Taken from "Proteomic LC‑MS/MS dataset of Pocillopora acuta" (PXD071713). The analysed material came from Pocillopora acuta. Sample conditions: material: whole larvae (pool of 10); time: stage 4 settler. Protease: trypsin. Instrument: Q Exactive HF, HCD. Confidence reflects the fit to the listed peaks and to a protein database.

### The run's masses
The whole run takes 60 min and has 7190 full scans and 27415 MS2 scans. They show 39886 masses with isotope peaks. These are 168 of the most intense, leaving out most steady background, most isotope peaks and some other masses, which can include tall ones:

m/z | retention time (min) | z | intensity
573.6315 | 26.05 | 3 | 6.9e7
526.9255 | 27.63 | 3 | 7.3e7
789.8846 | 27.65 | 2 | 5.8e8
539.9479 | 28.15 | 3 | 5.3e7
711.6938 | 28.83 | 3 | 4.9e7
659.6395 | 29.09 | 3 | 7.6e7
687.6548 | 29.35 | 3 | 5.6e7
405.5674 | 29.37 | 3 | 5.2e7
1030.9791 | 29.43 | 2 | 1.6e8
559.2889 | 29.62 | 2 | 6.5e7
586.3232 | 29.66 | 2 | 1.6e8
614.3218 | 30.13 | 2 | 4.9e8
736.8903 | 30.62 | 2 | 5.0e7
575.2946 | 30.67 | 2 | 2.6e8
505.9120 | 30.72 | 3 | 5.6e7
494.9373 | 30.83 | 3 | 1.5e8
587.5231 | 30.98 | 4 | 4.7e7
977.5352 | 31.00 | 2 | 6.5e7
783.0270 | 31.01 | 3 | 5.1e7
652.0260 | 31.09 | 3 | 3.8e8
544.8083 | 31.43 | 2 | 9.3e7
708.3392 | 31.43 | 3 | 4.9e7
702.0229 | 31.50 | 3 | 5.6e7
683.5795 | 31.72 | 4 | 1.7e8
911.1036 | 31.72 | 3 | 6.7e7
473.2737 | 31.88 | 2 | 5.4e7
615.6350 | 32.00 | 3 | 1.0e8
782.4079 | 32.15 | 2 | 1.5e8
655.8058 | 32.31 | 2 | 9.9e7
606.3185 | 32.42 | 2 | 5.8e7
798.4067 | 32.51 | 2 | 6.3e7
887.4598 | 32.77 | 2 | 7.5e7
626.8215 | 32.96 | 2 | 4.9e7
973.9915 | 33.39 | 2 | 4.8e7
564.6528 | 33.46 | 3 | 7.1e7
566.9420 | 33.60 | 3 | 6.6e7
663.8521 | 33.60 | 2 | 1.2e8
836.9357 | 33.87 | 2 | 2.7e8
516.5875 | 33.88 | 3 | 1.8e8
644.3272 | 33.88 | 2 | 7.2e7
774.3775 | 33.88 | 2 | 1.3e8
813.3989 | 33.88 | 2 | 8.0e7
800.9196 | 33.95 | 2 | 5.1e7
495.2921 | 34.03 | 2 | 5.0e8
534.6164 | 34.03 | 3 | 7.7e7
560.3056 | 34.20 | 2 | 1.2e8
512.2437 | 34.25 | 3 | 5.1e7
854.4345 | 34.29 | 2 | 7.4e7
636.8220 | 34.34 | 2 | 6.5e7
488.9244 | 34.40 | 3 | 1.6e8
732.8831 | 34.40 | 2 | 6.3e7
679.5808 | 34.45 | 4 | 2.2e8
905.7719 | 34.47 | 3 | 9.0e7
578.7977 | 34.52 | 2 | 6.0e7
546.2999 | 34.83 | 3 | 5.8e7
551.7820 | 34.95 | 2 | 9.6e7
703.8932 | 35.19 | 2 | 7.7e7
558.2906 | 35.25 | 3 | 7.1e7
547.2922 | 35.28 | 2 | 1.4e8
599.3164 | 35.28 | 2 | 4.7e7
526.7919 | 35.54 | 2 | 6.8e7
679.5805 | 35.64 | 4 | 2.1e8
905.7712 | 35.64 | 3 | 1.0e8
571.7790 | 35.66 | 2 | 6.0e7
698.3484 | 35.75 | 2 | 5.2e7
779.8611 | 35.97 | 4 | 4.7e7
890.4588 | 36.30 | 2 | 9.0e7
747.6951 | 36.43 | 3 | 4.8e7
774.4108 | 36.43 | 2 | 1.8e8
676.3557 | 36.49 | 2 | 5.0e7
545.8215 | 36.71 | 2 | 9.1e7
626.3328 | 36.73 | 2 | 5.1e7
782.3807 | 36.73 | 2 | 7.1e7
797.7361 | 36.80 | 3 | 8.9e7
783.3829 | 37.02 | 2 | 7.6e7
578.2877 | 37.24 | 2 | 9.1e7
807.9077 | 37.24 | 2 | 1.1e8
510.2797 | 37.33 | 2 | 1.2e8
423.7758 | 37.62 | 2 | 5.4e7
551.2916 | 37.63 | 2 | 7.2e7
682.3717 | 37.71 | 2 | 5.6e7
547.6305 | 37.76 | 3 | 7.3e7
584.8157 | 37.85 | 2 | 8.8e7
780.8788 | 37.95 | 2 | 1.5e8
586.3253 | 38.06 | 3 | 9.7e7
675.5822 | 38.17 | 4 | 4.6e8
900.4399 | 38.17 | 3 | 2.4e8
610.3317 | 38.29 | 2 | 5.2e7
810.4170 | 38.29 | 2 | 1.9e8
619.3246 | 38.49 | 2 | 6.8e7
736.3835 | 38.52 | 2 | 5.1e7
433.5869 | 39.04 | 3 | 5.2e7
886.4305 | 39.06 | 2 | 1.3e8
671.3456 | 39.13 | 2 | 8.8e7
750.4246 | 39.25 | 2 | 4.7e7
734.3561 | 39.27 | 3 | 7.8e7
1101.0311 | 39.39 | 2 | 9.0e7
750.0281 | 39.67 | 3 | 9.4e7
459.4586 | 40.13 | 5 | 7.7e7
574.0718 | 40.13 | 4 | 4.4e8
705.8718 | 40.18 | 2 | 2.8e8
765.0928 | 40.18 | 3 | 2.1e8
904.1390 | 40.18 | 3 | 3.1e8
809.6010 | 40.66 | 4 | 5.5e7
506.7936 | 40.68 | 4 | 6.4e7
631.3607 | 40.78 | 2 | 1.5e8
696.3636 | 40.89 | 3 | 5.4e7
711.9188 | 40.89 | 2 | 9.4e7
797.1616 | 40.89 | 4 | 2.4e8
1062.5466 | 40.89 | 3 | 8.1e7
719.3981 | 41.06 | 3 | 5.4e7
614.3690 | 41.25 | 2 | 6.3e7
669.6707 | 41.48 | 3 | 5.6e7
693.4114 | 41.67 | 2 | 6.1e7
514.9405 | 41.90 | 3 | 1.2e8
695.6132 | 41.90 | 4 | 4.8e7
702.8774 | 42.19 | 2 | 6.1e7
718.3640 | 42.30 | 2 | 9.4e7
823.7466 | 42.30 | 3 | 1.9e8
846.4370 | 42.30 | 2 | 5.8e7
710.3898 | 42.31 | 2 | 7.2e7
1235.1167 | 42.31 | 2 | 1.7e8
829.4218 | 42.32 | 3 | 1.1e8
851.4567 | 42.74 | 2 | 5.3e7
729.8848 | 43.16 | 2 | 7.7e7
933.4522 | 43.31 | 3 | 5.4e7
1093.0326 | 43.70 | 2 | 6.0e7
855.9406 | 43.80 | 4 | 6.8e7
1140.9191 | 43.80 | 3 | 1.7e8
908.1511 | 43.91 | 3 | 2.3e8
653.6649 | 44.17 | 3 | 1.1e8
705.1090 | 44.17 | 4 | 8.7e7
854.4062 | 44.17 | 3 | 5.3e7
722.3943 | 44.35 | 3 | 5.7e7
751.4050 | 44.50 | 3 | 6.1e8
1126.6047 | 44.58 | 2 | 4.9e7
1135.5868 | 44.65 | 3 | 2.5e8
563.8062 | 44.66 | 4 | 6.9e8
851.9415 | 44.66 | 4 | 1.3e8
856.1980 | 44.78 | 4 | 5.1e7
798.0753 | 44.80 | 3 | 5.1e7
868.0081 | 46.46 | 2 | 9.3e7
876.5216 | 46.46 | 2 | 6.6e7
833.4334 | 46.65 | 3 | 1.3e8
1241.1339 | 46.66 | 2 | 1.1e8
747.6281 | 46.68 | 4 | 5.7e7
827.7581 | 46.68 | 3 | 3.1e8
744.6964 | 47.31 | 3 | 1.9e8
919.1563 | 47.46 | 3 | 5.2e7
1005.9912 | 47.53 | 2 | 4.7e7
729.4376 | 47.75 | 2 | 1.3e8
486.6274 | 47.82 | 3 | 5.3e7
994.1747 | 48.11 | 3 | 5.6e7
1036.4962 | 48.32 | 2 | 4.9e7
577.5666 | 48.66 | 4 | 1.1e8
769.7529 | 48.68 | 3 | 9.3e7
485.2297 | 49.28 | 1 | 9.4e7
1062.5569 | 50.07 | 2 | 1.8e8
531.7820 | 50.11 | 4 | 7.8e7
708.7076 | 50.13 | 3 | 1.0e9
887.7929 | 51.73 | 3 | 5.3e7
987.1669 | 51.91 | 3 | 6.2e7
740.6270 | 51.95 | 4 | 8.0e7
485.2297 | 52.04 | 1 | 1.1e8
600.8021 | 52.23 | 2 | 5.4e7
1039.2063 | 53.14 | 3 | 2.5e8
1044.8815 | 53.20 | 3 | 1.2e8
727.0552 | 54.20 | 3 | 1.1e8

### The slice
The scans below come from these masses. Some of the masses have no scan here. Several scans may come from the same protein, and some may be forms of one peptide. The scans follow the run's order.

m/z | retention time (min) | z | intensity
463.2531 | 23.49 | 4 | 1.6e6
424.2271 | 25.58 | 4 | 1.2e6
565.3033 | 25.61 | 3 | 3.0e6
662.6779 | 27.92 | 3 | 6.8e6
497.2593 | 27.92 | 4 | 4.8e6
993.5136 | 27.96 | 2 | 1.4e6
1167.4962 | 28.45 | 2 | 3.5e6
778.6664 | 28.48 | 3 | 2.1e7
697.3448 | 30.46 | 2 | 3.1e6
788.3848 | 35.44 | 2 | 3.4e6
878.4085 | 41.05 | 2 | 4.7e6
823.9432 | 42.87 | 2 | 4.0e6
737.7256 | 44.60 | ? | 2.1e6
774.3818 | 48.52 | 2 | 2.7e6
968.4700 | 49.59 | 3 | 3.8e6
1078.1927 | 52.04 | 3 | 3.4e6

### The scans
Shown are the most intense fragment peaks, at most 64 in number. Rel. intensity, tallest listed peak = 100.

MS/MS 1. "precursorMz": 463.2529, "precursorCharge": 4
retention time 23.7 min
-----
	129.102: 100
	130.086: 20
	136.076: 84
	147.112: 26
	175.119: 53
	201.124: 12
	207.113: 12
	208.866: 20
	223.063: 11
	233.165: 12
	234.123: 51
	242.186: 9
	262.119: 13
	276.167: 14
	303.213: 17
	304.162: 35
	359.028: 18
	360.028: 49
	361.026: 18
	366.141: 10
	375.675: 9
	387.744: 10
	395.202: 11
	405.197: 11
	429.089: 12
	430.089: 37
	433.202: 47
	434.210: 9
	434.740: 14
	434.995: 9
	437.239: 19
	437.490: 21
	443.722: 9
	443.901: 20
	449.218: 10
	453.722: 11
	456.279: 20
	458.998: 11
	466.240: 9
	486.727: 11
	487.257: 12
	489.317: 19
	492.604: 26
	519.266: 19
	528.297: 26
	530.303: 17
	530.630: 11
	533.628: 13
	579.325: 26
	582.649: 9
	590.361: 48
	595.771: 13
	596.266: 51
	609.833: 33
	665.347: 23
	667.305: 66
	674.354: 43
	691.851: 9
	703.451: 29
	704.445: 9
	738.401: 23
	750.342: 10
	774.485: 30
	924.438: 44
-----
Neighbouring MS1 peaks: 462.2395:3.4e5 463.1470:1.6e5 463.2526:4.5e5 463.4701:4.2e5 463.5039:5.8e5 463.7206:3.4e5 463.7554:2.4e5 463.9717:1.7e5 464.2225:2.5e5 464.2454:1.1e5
Peak identities:
136.076,immonium Y
175.119,y1+
234.123,a2+
590.361,y5+
674.354,y12++
609.833,y11++
774.485,y7+
703.451,y6+
528.297,y10++
492.604,y13+++
579.325,y15+++
738.401,y13++
665.347,y12-H2O++
456.279,y8++
489.317,y4+
530.303,y14+++
303.213,y2+
434.740,y15++++
262.119,b2+
458.998,prec-NH3++++
387.744,y7++
434.995,y15++++ 13C
Match: NFLKEYGSHAITSVKR
Confidence: almost certain, 99%
Probably co-isolated: KHEAIETDIM(+15.99)AYEER (4+, m/z 463.47): y2+ 304.162, b3+ 395.202, y3+ 433.202, b4+ 466.240, y4+ 596.266, y5+ 667.305, b8+ 924.438

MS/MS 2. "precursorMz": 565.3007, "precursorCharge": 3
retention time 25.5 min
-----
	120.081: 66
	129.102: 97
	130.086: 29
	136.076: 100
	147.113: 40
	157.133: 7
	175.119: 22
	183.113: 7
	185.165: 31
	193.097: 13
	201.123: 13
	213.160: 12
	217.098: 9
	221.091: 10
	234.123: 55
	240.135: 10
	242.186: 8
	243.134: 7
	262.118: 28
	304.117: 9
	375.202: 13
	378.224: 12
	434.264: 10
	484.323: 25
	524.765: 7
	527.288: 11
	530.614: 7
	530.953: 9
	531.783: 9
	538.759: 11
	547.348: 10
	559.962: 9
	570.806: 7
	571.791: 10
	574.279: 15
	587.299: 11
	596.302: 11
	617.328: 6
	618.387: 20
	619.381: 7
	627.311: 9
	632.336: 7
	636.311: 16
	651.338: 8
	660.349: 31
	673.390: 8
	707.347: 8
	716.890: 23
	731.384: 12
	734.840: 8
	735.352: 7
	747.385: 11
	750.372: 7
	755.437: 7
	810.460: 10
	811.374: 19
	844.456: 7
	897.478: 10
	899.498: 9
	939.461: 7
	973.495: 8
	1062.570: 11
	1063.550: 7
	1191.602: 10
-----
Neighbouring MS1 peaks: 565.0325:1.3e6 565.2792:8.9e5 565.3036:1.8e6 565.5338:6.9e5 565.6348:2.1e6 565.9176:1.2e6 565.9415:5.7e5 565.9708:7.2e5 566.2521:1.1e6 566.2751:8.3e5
Compared with scan 1, the neutral mass is about 156.10 Da lighter. The peaks in common include scan 1's b2+. Shifted by that mass, divided by the ion's charge: scan 1's y2+ to 147.113 (y1+ here), y5+ to 434.264 (y4+ here), y6+ to 547.348 (y5+ here), y7+ to 618.387 (y6+ here), y8++ to 378.224 (y7++ here).
Peak identities:
136.076,immonium Y
129.102,y1-H2O+
120.081,immonium F
234.123,a2+
147.113,y1+
660.349,y12++
130.086,y1-NH3+
262.118,b2+
716.890,y13++
618.387,y6+
574.279,b10++
375.202,b3+
193.097,int YG-CO
378.224,y7++
587.299,y11-H2O++
596.302,y11++
538.759,b9++
527.288,y14+++
1062.570,y10+
434.264,y4+
1191.602,y11+
221.091,int YG
547.348,y5+
531.783,y10++
899.498,y9+
242.186,int LK
651.338,y12-H2O++
755.437,y7+
632.336,b5+
939.461,b8+
Match: NFLKEYGSHAITSVK
Confidence: almost certain, 99%

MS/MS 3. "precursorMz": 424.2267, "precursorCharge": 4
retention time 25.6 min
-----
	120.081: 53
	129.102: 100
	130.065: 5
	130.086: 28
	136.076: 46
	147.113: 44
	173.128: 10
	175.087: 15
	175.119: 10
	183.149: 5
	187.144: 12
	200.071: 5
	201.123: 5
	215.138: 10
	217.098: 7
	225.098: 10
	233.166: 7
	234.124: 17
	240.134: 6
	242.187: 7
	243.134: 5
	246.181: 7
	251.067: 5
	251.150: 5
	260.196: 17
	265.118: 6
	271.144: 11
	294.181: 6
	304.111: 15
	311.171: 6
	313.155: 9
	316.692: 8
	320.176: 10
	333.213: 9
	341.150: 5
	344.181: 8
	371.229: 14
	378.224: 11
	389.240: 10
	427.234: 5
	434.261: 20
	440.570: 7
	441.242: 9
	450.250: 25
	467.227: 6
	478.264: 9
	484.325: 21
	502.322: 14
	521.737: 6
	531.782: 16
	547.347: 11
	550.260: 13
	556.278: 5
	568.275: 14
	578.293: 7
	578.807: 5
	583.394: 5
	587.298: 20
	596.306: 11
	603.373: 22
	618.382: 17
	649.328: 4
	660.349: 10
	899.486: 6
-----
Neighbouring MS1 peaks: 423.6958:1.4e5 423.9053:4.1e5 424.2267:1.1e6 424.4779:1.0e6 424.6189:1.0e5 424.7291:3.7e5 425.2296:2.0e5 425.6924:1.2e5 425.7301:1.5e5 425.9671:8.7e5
Same neutral mass as scan 2, in a different charge state and at about the same time. Recurring here: scan 2's y4+, y5+, y6+, y7++, y9+, y10++, y11++ and y12++.
Peak identities:
129.102,y1-H2O+
120.081,immonium F
136.076,immonium Y
147.113,y1+
130.086,y1-NH3+
450.250,y9++
434.261,y4+
587.298,y11-H2O++
234.124,a2+
618.382,y6+
531.782,y10++
371.229,int LKE
187.144,int IT-CO
547.347,y5+
378.224,y7++
596.306,y11++
660.349,y12++
225.098,int SH
215.138,int IT
441.242,y9-H2O++
333.213,y3+
478.264,y13+++
440.570,y12+++
246.181,y2+
242.187,int LK
899.486,y9+
Match: NFLKEYGSHAITSVK
Confidence: almost certain, 99%

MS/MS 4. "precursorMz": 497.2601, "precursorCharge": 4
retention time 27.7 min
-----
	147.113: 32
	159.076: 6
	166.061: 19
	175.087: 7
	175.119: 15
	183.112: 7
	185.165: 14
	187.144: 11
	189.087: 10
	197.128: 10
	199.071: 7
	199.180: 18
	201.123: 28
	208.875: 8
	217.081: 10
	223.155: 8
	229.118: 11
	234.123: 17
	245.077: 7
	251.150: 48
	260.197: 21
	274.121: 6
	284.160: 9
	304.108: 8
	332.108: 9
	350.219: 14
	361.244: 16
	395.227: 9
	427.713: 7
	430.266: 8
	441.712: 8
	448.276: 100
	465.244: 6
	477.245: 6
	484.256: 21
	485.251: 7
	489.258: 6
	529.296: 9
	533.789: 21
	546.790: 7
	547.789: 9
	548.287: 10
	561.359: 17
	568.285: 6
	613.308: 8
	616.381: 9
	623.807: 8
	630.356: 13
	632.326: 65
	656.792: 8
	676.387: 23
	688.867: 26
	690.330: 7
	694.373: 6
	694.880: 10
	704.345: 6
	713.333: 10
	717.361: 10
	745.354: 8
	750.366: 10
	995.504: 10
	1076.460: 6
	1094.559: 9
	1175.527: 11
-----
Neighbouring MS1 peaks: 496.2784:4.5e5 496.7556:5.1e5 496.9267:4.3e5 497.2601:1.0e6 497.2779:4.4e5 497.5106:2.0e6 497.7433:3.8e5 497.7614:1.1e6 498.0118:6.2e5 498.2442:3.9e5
Peak identities:
448.276,y4+
251.150,b2+
147.113,y1+
676.387,y6+
260.197,y2+
561.359,y5+
361.244,y3+
350.219,b3+
713.333,b12++
548.287,b9++ 13C
995.504,b8+
547.789,b9++
332.108,int SED
1094.559,b9+
441.712,b7++
223.155,a2+
430.266,y4-H2O+
465.244,b4+
Match: IHVDKEC(+57.02)LVSEDISTLK
Confidence: almost certain, 98%

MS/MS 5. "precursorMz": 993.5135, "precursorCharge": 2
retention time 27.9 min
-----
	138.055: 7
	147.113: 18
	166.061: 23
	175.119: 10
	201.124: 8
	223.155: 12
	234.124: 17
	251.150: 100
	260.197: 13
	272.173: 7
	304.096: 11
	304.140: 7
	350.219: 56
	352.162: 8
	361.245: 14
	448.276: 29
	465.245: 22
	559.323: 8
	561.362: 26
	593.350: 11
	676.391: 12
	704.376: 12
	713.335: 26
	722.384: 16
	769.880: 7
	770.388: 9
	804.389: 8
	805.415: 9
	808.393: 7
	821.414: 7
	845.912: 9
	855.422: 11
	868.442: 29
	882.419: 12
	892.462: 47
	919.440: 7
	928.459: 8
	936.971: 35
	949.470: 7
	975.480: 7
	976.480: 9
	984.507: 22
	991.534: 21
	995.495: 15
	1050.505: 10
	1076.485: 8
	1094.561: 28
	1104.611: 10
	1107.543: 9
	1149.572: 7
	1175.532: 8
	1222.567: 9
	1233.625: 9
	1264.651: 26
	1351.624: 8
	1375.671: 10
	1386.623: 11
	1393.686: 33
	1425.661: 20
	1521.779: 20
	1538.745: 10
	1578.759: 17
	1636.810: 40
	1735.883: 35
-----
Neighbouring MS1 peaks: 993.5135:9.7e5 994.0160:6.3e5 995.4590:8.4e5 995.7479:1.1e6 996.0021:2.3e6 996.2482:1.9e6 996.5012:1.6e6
Same neutral mass as scan 4, in a different charge state and at about the same time. The peaks in common include that scan's b9+, b12++, y1+, y2+, y3+, y4+, y5+ and y6+.
Peak identities:
251.150,b2+
350.219,b3+
892.462,y8+
1636.810,y14+
936.971,y16++
1735.883,y15+
1393.686,y12+
448.276,y4+
868.442,y15++
1094.561,b9+
713.335,b12++
1264.651,y11+
561.362,y5+
465.245,b4+
984.507,prec-H2O++
991.534,y9+
1521.779,y13+
1425.661,b12+
147.113,y1+
722.384,b6+
995.495,b8+
361.245,y3+
260.197,y2+
882.419,b7+
704.376,b6-H2O+
676.391,y6+
223.155,a2+
1538.745,b13+
1104.611,y10+
1375.671,y12-H2O+
770.388,b13++ 13C
928.459,y16-NH3++
804.389,b14-H2O++
201.124,int IS
352.162,int HVD
769.880,b13++
Match: IHVDKEC(+57.02)LVSEDISTLK
Confidence: almost certain, 99%

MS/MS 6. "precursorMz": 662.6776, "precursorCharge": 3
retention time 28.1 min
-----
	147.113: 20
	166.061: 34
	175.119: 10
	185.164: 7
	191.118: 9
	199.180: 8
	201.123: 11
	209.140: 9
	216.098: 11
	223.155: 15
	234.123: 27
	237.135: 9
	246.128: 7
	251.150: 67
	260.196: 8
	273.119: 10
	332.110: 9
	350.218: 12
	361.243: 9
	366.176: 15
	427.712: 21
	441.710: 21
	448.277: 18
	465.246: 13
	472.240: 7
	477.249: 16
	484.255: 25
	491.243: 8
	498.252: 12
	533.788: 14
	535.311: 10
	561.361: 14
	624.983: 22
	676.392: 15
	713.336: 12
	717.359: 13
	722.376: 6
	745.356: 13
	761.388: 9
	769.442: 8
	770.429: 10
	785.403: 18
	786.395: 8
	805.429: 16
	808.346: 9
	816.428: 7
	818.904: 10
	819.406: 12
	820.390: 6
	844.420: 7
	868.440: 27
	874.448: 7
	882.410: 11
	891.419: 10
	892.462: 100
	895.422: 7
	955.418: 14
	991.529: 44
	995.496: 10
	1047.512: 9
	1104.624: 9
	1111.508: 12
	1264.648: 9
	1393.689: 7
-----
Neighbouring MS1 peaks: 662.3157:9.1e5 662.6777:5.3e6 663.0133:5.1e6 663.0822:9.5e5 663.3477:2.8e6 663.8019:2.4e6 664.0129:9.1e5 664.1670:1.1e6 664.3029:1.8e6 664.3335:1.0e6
Same neutral mass as scan 4, at another charge and at about the same time. Shared peaks include scan 4's b8+, b12++, y1+, y2+, y3+, y4+, y5+ and y6+.
Peak identities:
892.462,y8+
251.150,b2+
991.529,y9+
868.440,y15++
624.983,y16+++
441.710,b7++
147.113,y1+
448.277,y4+
805.429,y7+
223.155,a2+
676.392,y6+
561.361,y5+
465.246,b4+
713.336,b12++
350.218,b3+
819.406,y14++ 13C
498.252,b8++
201.123,int IS
882.410,b7+
818.904,y14++
995.496,b8+
1264.648,y11+
237.135,int HV
361.243,y3+
1104.624,y10+
209.140,int HV-CO
332.110,int SED
761.388,y13++
260.196,y2+
874.448,y8-H2O+
1393.689,y12+
472.240,int VDKE
722.376,b6+
Match: IHVDKEC(+57.02)LVSEDISTLK
Confidence: almost certain, 99%

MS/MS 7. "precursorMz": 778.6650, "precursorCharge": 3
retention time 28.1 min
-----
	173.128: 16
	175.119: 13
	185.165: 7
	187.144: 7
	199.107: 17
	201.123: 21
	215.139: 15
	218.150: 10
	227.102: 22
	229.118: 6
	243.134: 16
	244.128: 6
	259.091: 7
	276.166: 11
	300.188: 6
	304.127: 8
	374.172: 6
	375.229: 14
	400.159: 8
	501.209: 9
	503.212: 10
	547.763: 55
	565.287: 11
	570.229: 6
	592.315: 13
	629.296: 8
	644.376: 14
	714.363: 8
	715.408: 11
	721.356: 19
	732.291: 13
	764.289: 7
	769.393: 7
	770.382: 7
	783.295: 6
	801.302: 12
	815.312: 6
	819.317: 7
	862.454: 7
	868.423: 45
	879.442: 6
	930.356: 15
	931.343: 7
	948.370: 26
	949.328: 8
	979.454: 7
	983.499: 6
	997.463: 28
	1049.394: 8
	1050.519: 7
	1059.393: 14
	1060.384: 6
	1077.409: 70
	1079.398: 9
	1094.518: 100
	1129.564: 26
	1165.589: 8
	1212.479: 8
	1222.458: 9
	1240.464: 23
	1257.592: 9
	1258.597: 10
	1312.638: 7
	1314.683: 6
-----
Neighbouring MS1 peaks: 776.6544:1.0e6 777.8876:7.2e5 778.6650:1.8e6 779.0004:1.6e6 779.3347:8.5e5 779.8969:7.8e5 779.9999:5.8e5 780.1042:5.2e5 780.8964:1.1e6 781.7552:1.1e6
Peak identities:
1094.518,y9+
1077.409,b10+
547.763,y9++
868.423,y7+
997.463,y8+
948.370,b9+
1240.464,b11+
227.102,int PE
201.123,y2-NH3+
721.356,y6+
199.107,int PE-CO
930.356,b9-H2O+
215.139,int TL
1059.393,b10-H2O+
592.315,y5+
732.291,b7+
1258.597,y10+ 13C
503.212,int PEFE
218.150,y2+
501.209,b4+
1257.592,y10+
1222.458,b11-H2O+
1212.479,a11+
400.159,b3+
629.296,y10++
187.144,int TL-CO
979.454,y8-H2O+
259.091,int EE
819.317,b8+
764.289,int PEFEC(+57.02)T
374.172,int PEF
570.229,b5-H2O+
Match: FDHTSGSSEEYPEFEC(+57.02)TLAK
Confidence: almost certain, 99%

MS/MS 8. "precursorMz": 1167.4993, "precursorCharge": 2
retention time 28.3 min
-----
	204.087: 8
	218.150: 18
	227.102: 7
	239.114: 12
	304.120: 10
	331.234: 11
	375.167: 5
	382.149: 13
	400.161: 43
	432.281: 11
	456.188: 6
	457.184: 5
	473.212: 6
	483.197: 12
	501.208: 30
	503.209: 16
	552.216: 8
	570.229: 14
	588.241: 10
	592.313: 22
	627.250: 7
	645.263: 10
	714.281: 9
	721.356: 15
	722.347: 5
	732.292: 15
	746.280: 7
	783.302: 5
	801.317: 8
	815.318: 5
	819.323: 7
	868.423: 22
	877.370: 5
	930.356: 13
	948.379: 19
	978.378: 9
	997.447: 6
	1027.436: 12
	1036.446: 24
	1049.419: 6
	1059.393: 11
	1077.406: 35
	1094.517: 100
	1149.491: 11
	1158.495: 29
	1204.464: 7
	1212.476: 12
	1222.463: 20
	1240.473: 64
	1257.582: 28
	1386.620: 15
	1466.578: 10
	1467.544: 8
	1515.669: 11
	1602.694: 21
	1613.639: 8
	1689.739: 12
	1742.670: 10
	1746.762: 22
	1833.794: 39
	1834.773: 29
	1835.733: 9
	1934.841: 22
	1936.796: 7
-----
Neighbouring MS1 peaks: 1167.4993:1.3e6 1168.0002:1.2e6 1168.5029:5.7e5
Same neutral mass as scan 7, at another charge and at about the same time. Shared peaks include that scan's b10+, b11+, y2+, y5+, y6+, y7+, y9+ and y10+.
Peak identities:
1094.517,y9+
1240.473,b11+
400.161,b3+
1833.794,y16+
1077.406,b10+
501.208,b4+
1158.495,prec-H2O++
1257.582,y10+
1036.446,y18++
868.423,y7+
592.313,y5+
1746.762,y15+
1934.841,y17+
1602.694,y13+
1222.463,b11-H2O+
948.379,b9+
218.150,y2+
503.209,int PEFE
732.292,b7+
1386.620,y11+
721.356,y6+
570.229,b5-H2O+
382.149,b3-H2O+
930.356,b9-H2O+
239.114,int HT
483.197,b4-H2O+
1212.476,a11+
1689.739,y14+
1027.436,y18-H2O++
331.234,y3+
1515.669,y12+
432.281,y4+
1059.393,b10-H2O+
1466.578,b13+
588.241,b5+
645.263,b6+
1742.670,b15+
714.281,b7-H2O+
801.317,b8-H2O+
1613.639,b14+
627.250,b6-H2O+
227.102,int PE
819.323,b8+
1049.419,a10+
473.212,a4+
375.167,int C(+57.02)TL
Match: FDHTSGSSEEYPEFEC(+57.02)TLAK
Confidence: almost certain, 99%

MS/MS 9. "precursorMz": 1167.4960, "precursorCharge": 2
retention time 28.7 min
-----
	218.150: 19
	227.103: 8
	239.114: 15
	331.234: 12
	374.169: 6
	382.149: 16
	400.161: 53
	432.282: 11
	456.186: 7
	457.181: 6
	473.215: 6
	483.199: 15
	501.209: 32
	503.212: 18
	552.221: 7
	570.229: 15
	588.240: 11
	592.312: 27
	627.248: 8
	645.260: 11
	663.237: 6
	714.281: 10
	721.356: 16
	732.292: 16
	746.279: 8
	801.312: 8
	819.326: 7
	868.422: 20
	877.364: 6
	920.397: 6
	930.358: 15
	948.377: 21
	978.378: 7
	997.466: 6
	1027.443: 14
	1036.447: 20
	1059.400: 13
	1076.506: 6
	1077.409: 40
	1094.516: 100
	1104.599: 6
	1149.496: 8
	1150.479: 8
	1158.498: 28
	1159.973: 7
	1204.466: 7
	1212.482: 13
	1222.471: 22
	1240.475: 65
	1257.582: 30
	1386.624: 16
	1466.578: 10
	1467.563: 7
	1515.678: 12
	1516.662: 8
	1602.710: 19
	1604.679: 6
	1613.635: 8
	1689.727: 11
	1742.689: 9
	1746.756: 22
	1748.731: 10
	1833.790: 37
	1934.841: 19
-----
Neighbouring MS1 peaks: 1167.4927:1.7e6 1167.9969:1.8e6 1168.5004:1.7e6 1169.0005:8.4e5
Same neutral mass as scan 7, at another charge. The peaks in common include scan 7's b11+, y2+, y5+, y6+, y7+, y8+, y9+ and y10+.
Peak identities:
1094.516,y9+
1240.475,b11+
400.161,b3+
1077.409,b10+
1833.790,y16+
501.209,b4+
1257.582,y10+
1158.498,prec-H2O++
592.312,y5+
1746.756,y15+
1222.471,b11-H2O+
948.377,b9+
1036.447,y18++
868.422,y7+
218.150,y2+
1602.710,y13+
1934.841,y17+
503.212,int PEFE
732.292,b7+
721.356,y6+
382.149,b3-H2O+
1386.624,y11+
483.199,b4-H2O+
239.114,int HT
930.358,b9-H2O+
570.229,b5-H2O+
1027.443,y18-H2O++
1059.400,b10-H2O+
1212.482,a11+
1515.678,y12+
331.234,y3+
588.240,b5+
432.282,y4+
645.260,b6+
1689.727,y14+
1466.578,b13+
714.281,b7-H2O+
1742.689,b15+
801.312,b8-H2O+
627.248,b6-H2O+
227.103,int PE
1613.635,b14+
819.326,b8+
374.169,int PEF
473.215,a4+
1076.506,y9-H2O+
997.466,y8+
Match: FDHTSGSSEEYPEFEC(+57.02)TLAK
Confidence: almost certain, 99%

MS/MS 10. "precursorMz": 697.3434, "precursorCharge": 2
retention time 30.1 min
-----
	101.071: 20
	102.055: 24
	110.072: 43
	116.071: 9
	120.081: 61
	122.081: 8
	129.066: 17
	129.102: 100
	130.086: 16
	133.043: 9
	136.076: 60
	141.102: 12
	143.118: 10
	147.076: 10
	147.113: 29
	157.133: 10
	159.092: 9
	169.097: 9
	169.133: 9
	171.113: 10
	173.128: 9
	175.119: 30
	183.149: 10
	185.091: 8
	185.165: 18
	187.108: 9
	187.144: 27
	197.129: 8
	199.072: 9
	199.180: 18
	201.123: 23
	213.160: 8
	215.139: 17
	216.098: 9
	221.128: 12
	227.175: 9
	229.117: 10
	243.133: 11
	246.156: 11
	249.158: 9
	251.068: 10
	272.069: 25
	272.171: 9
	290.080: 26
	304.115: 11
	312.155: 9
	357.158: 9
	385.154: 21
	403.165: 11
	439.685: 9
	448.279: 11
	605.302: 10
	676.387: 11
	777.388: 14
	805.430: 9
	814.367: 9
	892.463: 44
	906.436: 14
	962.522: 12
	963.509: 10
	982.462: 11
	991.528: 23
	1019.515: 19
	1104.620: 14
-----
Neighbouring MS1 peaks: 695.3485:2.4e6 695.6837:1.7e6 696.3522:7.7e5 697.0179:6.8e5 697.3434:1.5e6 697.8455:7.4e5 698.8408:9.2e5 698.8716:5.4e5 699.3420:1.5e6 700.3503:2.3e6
Relative to scan 6, the neutral mass is about 592.34 Da lighter. Recurring here: that scan's y1+, y4+, y6+, y7+, y8+, y9+ and y10+. Shifted by that mass: scan 6's b7+ to 290.080 (b2+ here), b8+ to 403.165 (b3+ here).
Peak identities:
129.102,y1-H2O+
892.463,y8+
147.113,y1+
290.080,b2+
272.069,b2-H2O+
102.055,a1+
991.528,y9+
385.154,b3-H2O+
130.086,y1-NH3+
1104.620,y10+
403.165,b3+
676.387,y6+
448.279,y4+
133.043,immonium C(cam)
805.430,y7+
Match: EC(+57.02)LVSEDISTLK
Confidence: highly likely, 90%

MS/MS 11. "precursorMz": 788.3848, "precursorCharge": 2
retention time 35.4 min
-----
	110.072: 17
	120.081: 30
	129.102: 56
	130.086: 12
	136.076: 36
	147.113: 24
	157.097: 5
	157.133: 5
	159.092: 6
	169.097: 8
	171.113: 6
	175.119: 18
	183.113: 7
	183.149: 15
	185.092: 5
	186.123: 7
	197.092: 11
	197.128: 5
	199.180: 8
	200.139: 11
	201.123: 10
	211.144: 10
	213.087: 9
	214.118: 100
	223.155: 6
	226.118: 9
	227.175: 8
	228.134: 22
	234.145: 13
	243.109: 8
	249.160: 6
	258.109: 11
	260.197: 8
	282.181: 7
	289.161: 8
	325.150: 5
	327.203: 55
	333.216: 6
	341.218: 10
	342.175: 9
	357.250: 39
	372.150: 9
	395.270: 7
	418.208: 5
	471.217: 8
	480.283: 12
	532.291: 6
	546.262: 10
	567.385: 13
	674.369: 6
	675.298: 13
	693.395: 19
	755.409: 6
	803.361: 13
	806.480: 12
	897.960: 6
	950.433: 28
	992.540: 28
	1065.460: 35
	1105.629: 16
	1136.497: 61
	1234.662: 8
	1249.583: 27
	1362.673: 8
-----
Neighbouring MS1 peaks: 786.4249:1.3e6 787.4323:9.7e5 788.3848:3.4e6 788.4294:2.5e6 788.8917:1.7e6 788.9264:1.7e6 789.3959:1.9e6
Peak identities:
214.118,b2+
1136.497,y9+
327.203,b3+
1065.460,y8+
120.081,immonium F
950.433,y7+
1249.583,y10+
228.134,int NL
175.119,y1+
803.361,y6+
197.092,b2-NH3+
200.139,int NL-CO
258.109,int QE
341.218,int NLL
546.262,y4+
372.150,int QEN
1362.673,y11+
289.161,y2+
227.175,int LL
199.180,int LL-CO
186.123,a2+
755.409,b7-H2O+
418.208,y3+
Match: VNLLADFQEQENR
Confidence: more likely than not, 70%
Competing matches: VNILADFQEQENR (less likely, 20%)

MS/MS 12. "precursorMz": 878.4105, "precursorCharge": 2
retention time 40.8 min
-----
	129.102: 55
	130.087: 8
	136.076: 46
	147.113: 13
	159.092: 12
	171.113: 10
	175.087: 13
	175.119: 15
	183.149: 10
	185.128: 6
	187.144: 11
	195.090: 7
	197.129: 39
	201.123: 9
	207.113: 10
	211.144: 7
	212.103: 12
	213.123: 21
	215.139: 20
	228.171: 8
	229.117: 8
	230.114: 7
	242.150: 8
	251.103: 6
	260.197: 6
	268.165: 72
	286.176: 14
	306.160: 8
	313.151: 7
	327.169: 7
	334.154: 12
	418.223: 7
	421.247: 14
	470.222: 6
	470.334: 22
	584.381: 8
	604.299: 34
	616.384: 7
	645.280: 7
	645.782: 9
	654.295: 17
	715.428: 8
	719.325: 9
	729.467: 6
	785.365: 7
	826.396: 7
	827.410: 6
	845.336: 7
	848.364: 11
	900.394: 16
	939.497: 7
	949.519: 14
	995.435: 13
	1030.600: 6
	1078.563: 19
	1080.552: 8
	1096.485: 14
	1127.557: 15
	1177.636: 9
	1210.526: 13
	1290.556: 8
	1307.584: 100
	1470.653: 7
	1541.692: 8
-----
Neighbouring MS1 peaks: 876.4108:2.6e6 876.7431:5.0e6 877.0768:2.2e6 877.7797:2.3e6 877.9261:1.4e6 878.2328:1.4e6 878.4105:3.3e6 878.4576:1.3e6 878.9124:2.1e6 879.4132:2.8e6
Peak identities:
1307.584,y10+
268.165,b3-H2O+
136.076,immonium Y
197.129,b2-H2O+
604.299,y4+
215.139,b2+
654.295,y10++
175.119,y1+
286.176,b3+
1096.485,y8+
1210.526,y9+
995.435,y7+
159.092,immonium W
212.103,int PN
848.364,y6+
187.144,a2+
719.325,y5+
645.782,y10-NH3++
1290.556,y10-NH3+
1541.692,y12+
418.223,y3+
645.280,y10-H2O++
1470.653,y11+
313.151,int PNT
Match: ITAYPNTFEDWGWR
Confidence: almost certain, 99%

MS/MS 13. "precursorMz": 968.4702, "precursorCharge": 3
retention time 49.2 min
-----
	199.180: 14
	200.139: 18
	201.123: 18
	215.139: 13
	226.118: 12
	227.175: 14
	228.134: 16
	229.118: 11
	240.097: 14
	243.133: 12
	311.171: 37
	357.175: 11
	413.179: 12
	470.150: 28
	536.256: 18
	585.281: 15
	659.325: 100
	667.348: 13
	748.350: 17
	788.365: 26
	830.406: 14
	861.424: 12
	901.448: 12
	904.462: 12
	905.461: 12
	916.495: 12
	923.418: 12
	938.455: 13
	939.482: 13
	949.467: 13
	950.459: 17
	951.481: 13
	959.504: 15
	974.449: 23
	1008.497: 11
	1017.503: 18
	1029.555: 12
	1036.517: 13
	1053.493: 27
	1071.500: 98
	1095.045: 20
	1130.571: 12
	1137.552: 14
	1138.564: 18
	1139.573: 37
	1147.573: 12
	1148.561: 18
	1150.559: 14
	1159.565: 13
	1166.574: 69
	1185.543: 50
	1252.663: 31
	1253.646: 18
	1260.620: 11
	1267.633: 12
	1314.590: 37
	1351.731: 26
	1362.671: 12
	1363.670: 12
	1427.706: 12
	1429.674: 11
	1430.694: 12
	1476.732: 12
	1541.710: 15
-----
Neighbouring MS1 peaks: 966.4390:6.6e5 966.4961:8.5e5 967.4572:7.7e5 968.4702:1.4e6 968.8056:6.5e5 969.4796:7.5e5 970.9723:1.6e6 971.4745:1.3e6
Peak identities:
659.325,y5+
1071.500,y8+
1166.574,b10+
1185.543,y9+
1314.590,y10+
311.171,int PVN
1053.493,b9+
788.365,y6+
974.449,y7+
1148.561,b10-H2O+
201.123,int DL-CO
200.139,int NI-CO
536.256,y8++
228.134,int NI
1541.710,y12+
215.139,int IE-CO
938.455,b8+
949.467,y23+++
243.133,int IE
413.179,int PWE
1363.670,b12+ 13C
1362.671,b12+
1476.732,b13+
229.118,int DL
357.175,int NIE
Match: GTFLKDFEDLPVNIENPWEPNSWR
Confidence: highly likely, 90%

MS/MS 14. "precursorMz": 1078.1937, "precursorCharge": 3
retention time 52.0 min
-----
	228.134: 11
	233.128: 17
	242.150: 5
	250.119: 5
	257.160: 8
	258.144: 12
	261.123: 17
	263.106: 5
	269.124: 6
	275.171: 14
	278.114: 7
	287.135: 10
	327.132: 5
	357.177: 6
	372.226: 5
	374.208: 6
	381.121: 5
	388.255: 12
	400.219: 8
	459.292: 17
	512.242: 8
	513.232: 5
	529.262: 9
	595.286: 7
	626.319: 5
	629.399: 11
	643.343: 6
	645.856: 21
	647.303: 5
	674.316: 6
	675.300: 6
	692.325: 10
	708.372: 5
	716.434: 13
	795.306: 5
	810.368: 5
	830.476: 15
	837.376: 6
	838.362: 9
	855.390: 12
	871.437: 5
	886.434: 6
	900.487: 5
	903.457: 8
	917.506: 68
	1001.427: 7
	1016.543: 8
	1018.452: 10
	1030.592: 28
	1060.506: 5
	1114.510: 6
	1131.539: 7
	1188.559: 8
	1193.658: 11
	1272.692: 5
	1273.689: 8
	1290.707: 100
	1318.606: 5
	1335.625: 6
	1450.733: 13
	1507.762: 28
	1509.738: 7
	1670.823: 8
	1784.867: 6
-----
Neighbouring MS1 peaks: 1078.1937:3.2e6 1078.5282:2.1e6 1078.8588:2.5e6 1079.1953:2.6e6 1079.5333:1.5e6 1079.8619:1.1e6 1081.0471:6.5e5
Peak identities:
1290.707,y12+
917.506,y9+
1030.592,y10+
1507.762,y14+
645.856,y12++
459.292,y4+
261.123,int PY
233.128,int PY-CO
830.476,y8+
275.171,y2+
716.434,y7+
1450.733,y13+
258.144,y2-NH3+
855.390,b7+
388.255,y3+
629.399,y6+
1193.658,y11+
228.134,int NL
1018.452,b8+
287.135,b3+
692.325,b6+
529.262,b5+
838.362,b7-NH3+
400.219,b4+
1273.689,y12-NH3+
257.160,y2-H2O+
1188.559,b10+
1670.823,y15+
278.114,int NY
1131.539,b9+
1001.427,b8-NH3+
1784.867,y16+
269.124,b3-H2O+
674.316,b6-H2O+
1335.625,b11+
1114.510,b9-NH3+
675.300,b6-NH3+
837.376,b7-H2O+
374.208,int PYL
357.177,int NLE
250.119,int NY-CO
900.487,y9-NH3+
381.121,int YGC(+57.02)
327.132,int YY
1272.692,y12-H2O+
242.150,int IQ
372.226,a4+
1318.606,b11-NH3+
Match: ATNLEYYYLGFLNYGC(+57.02)PYLSNSGLAIQK
Confidence: about even, 60%
Competing matches: ATNLEYYYLGFLNYGC(+57.02)PYISNSGLAIQK (about even, 40%)

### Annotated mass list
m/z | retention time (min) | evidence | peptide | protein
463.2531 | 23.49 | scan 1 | NFLKEYGSHAITSVKR | MACPF domain-containing protein (A0AAU9WRJ1)
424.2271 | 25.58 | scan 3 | NFLKEYGSHAITSVK | MACPF domain-containing protein (A0AAU9WRJ1)
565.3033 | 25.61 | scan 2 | NFLKEYGSHAITSVK | MACPF domain-containing protein (A0AAU9WRJ1)
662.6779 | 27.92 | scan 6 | IHVDKEC(+57.02)LVSEDISTLK | MACPF domain-containing protein (A0AAU9WRJ1)
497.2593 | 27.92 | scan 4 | IHVDKEC(+57.02)LVSEDISTLK | MACPF domain-containing protein (A0AAU9WRJ1)
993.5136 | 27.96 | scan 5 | IHVDKEC(+57.02)LVSEDISTLK | MACPF domain-containing protein (A0AAU9WRJ1)
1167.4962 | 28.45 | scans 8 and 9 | FDHTSGSSEEYPEFEC(+57.02)TLAK | MACPF domain-containing protein (A0AAU9WRJ1)
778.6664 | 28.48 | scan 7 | FDHTSGSSEEYPEFEC(+57.02)TLAK | MACPF domain-containing protein (A0AAU9WRJ1)
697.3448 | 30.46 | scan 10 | EC(+57.02)LVSEDISTLK | MACPF domain-containing protein (A0AAU9WRJ1)
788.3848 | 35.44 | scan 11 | VNLLADFQEQENR (I or L uncertain) | MACPF domain-containing protein (A0AAU9WRJ1)
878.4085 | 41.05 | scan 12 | ITAYPNTFEDWGWR | MACPF domain-containing protein (A0AAU9WRJ1)
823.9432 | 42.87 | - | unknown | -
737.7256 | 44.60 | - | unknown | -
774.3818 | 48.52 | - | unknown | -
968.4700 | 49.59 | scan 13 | GTFLKDFEDLPVNIENPWEPNSWR | MACPF domain-containing protein (A0AAU9WRJ1)
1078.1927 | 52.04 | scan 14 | ATNLEYYYLGFLNYGC(+57.02)PYLSNSGLAIQK (I or L uncertain) | MACPF domain-containing protein (A0AAU9WRJ1)

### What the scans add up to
- Scans 1, 2, 3, 4, 5, 6, 7, 8, 9, 10, 11, 12, 13 and 14: 9 peptides of MACPF domain-containing protein (PMEA_00009786, A0AAU9WRJ1, Pocillopora meandrina). These scans cover residues 38-50, 133-173, 177-192, 317-364 and 402-415 of its 463 residues.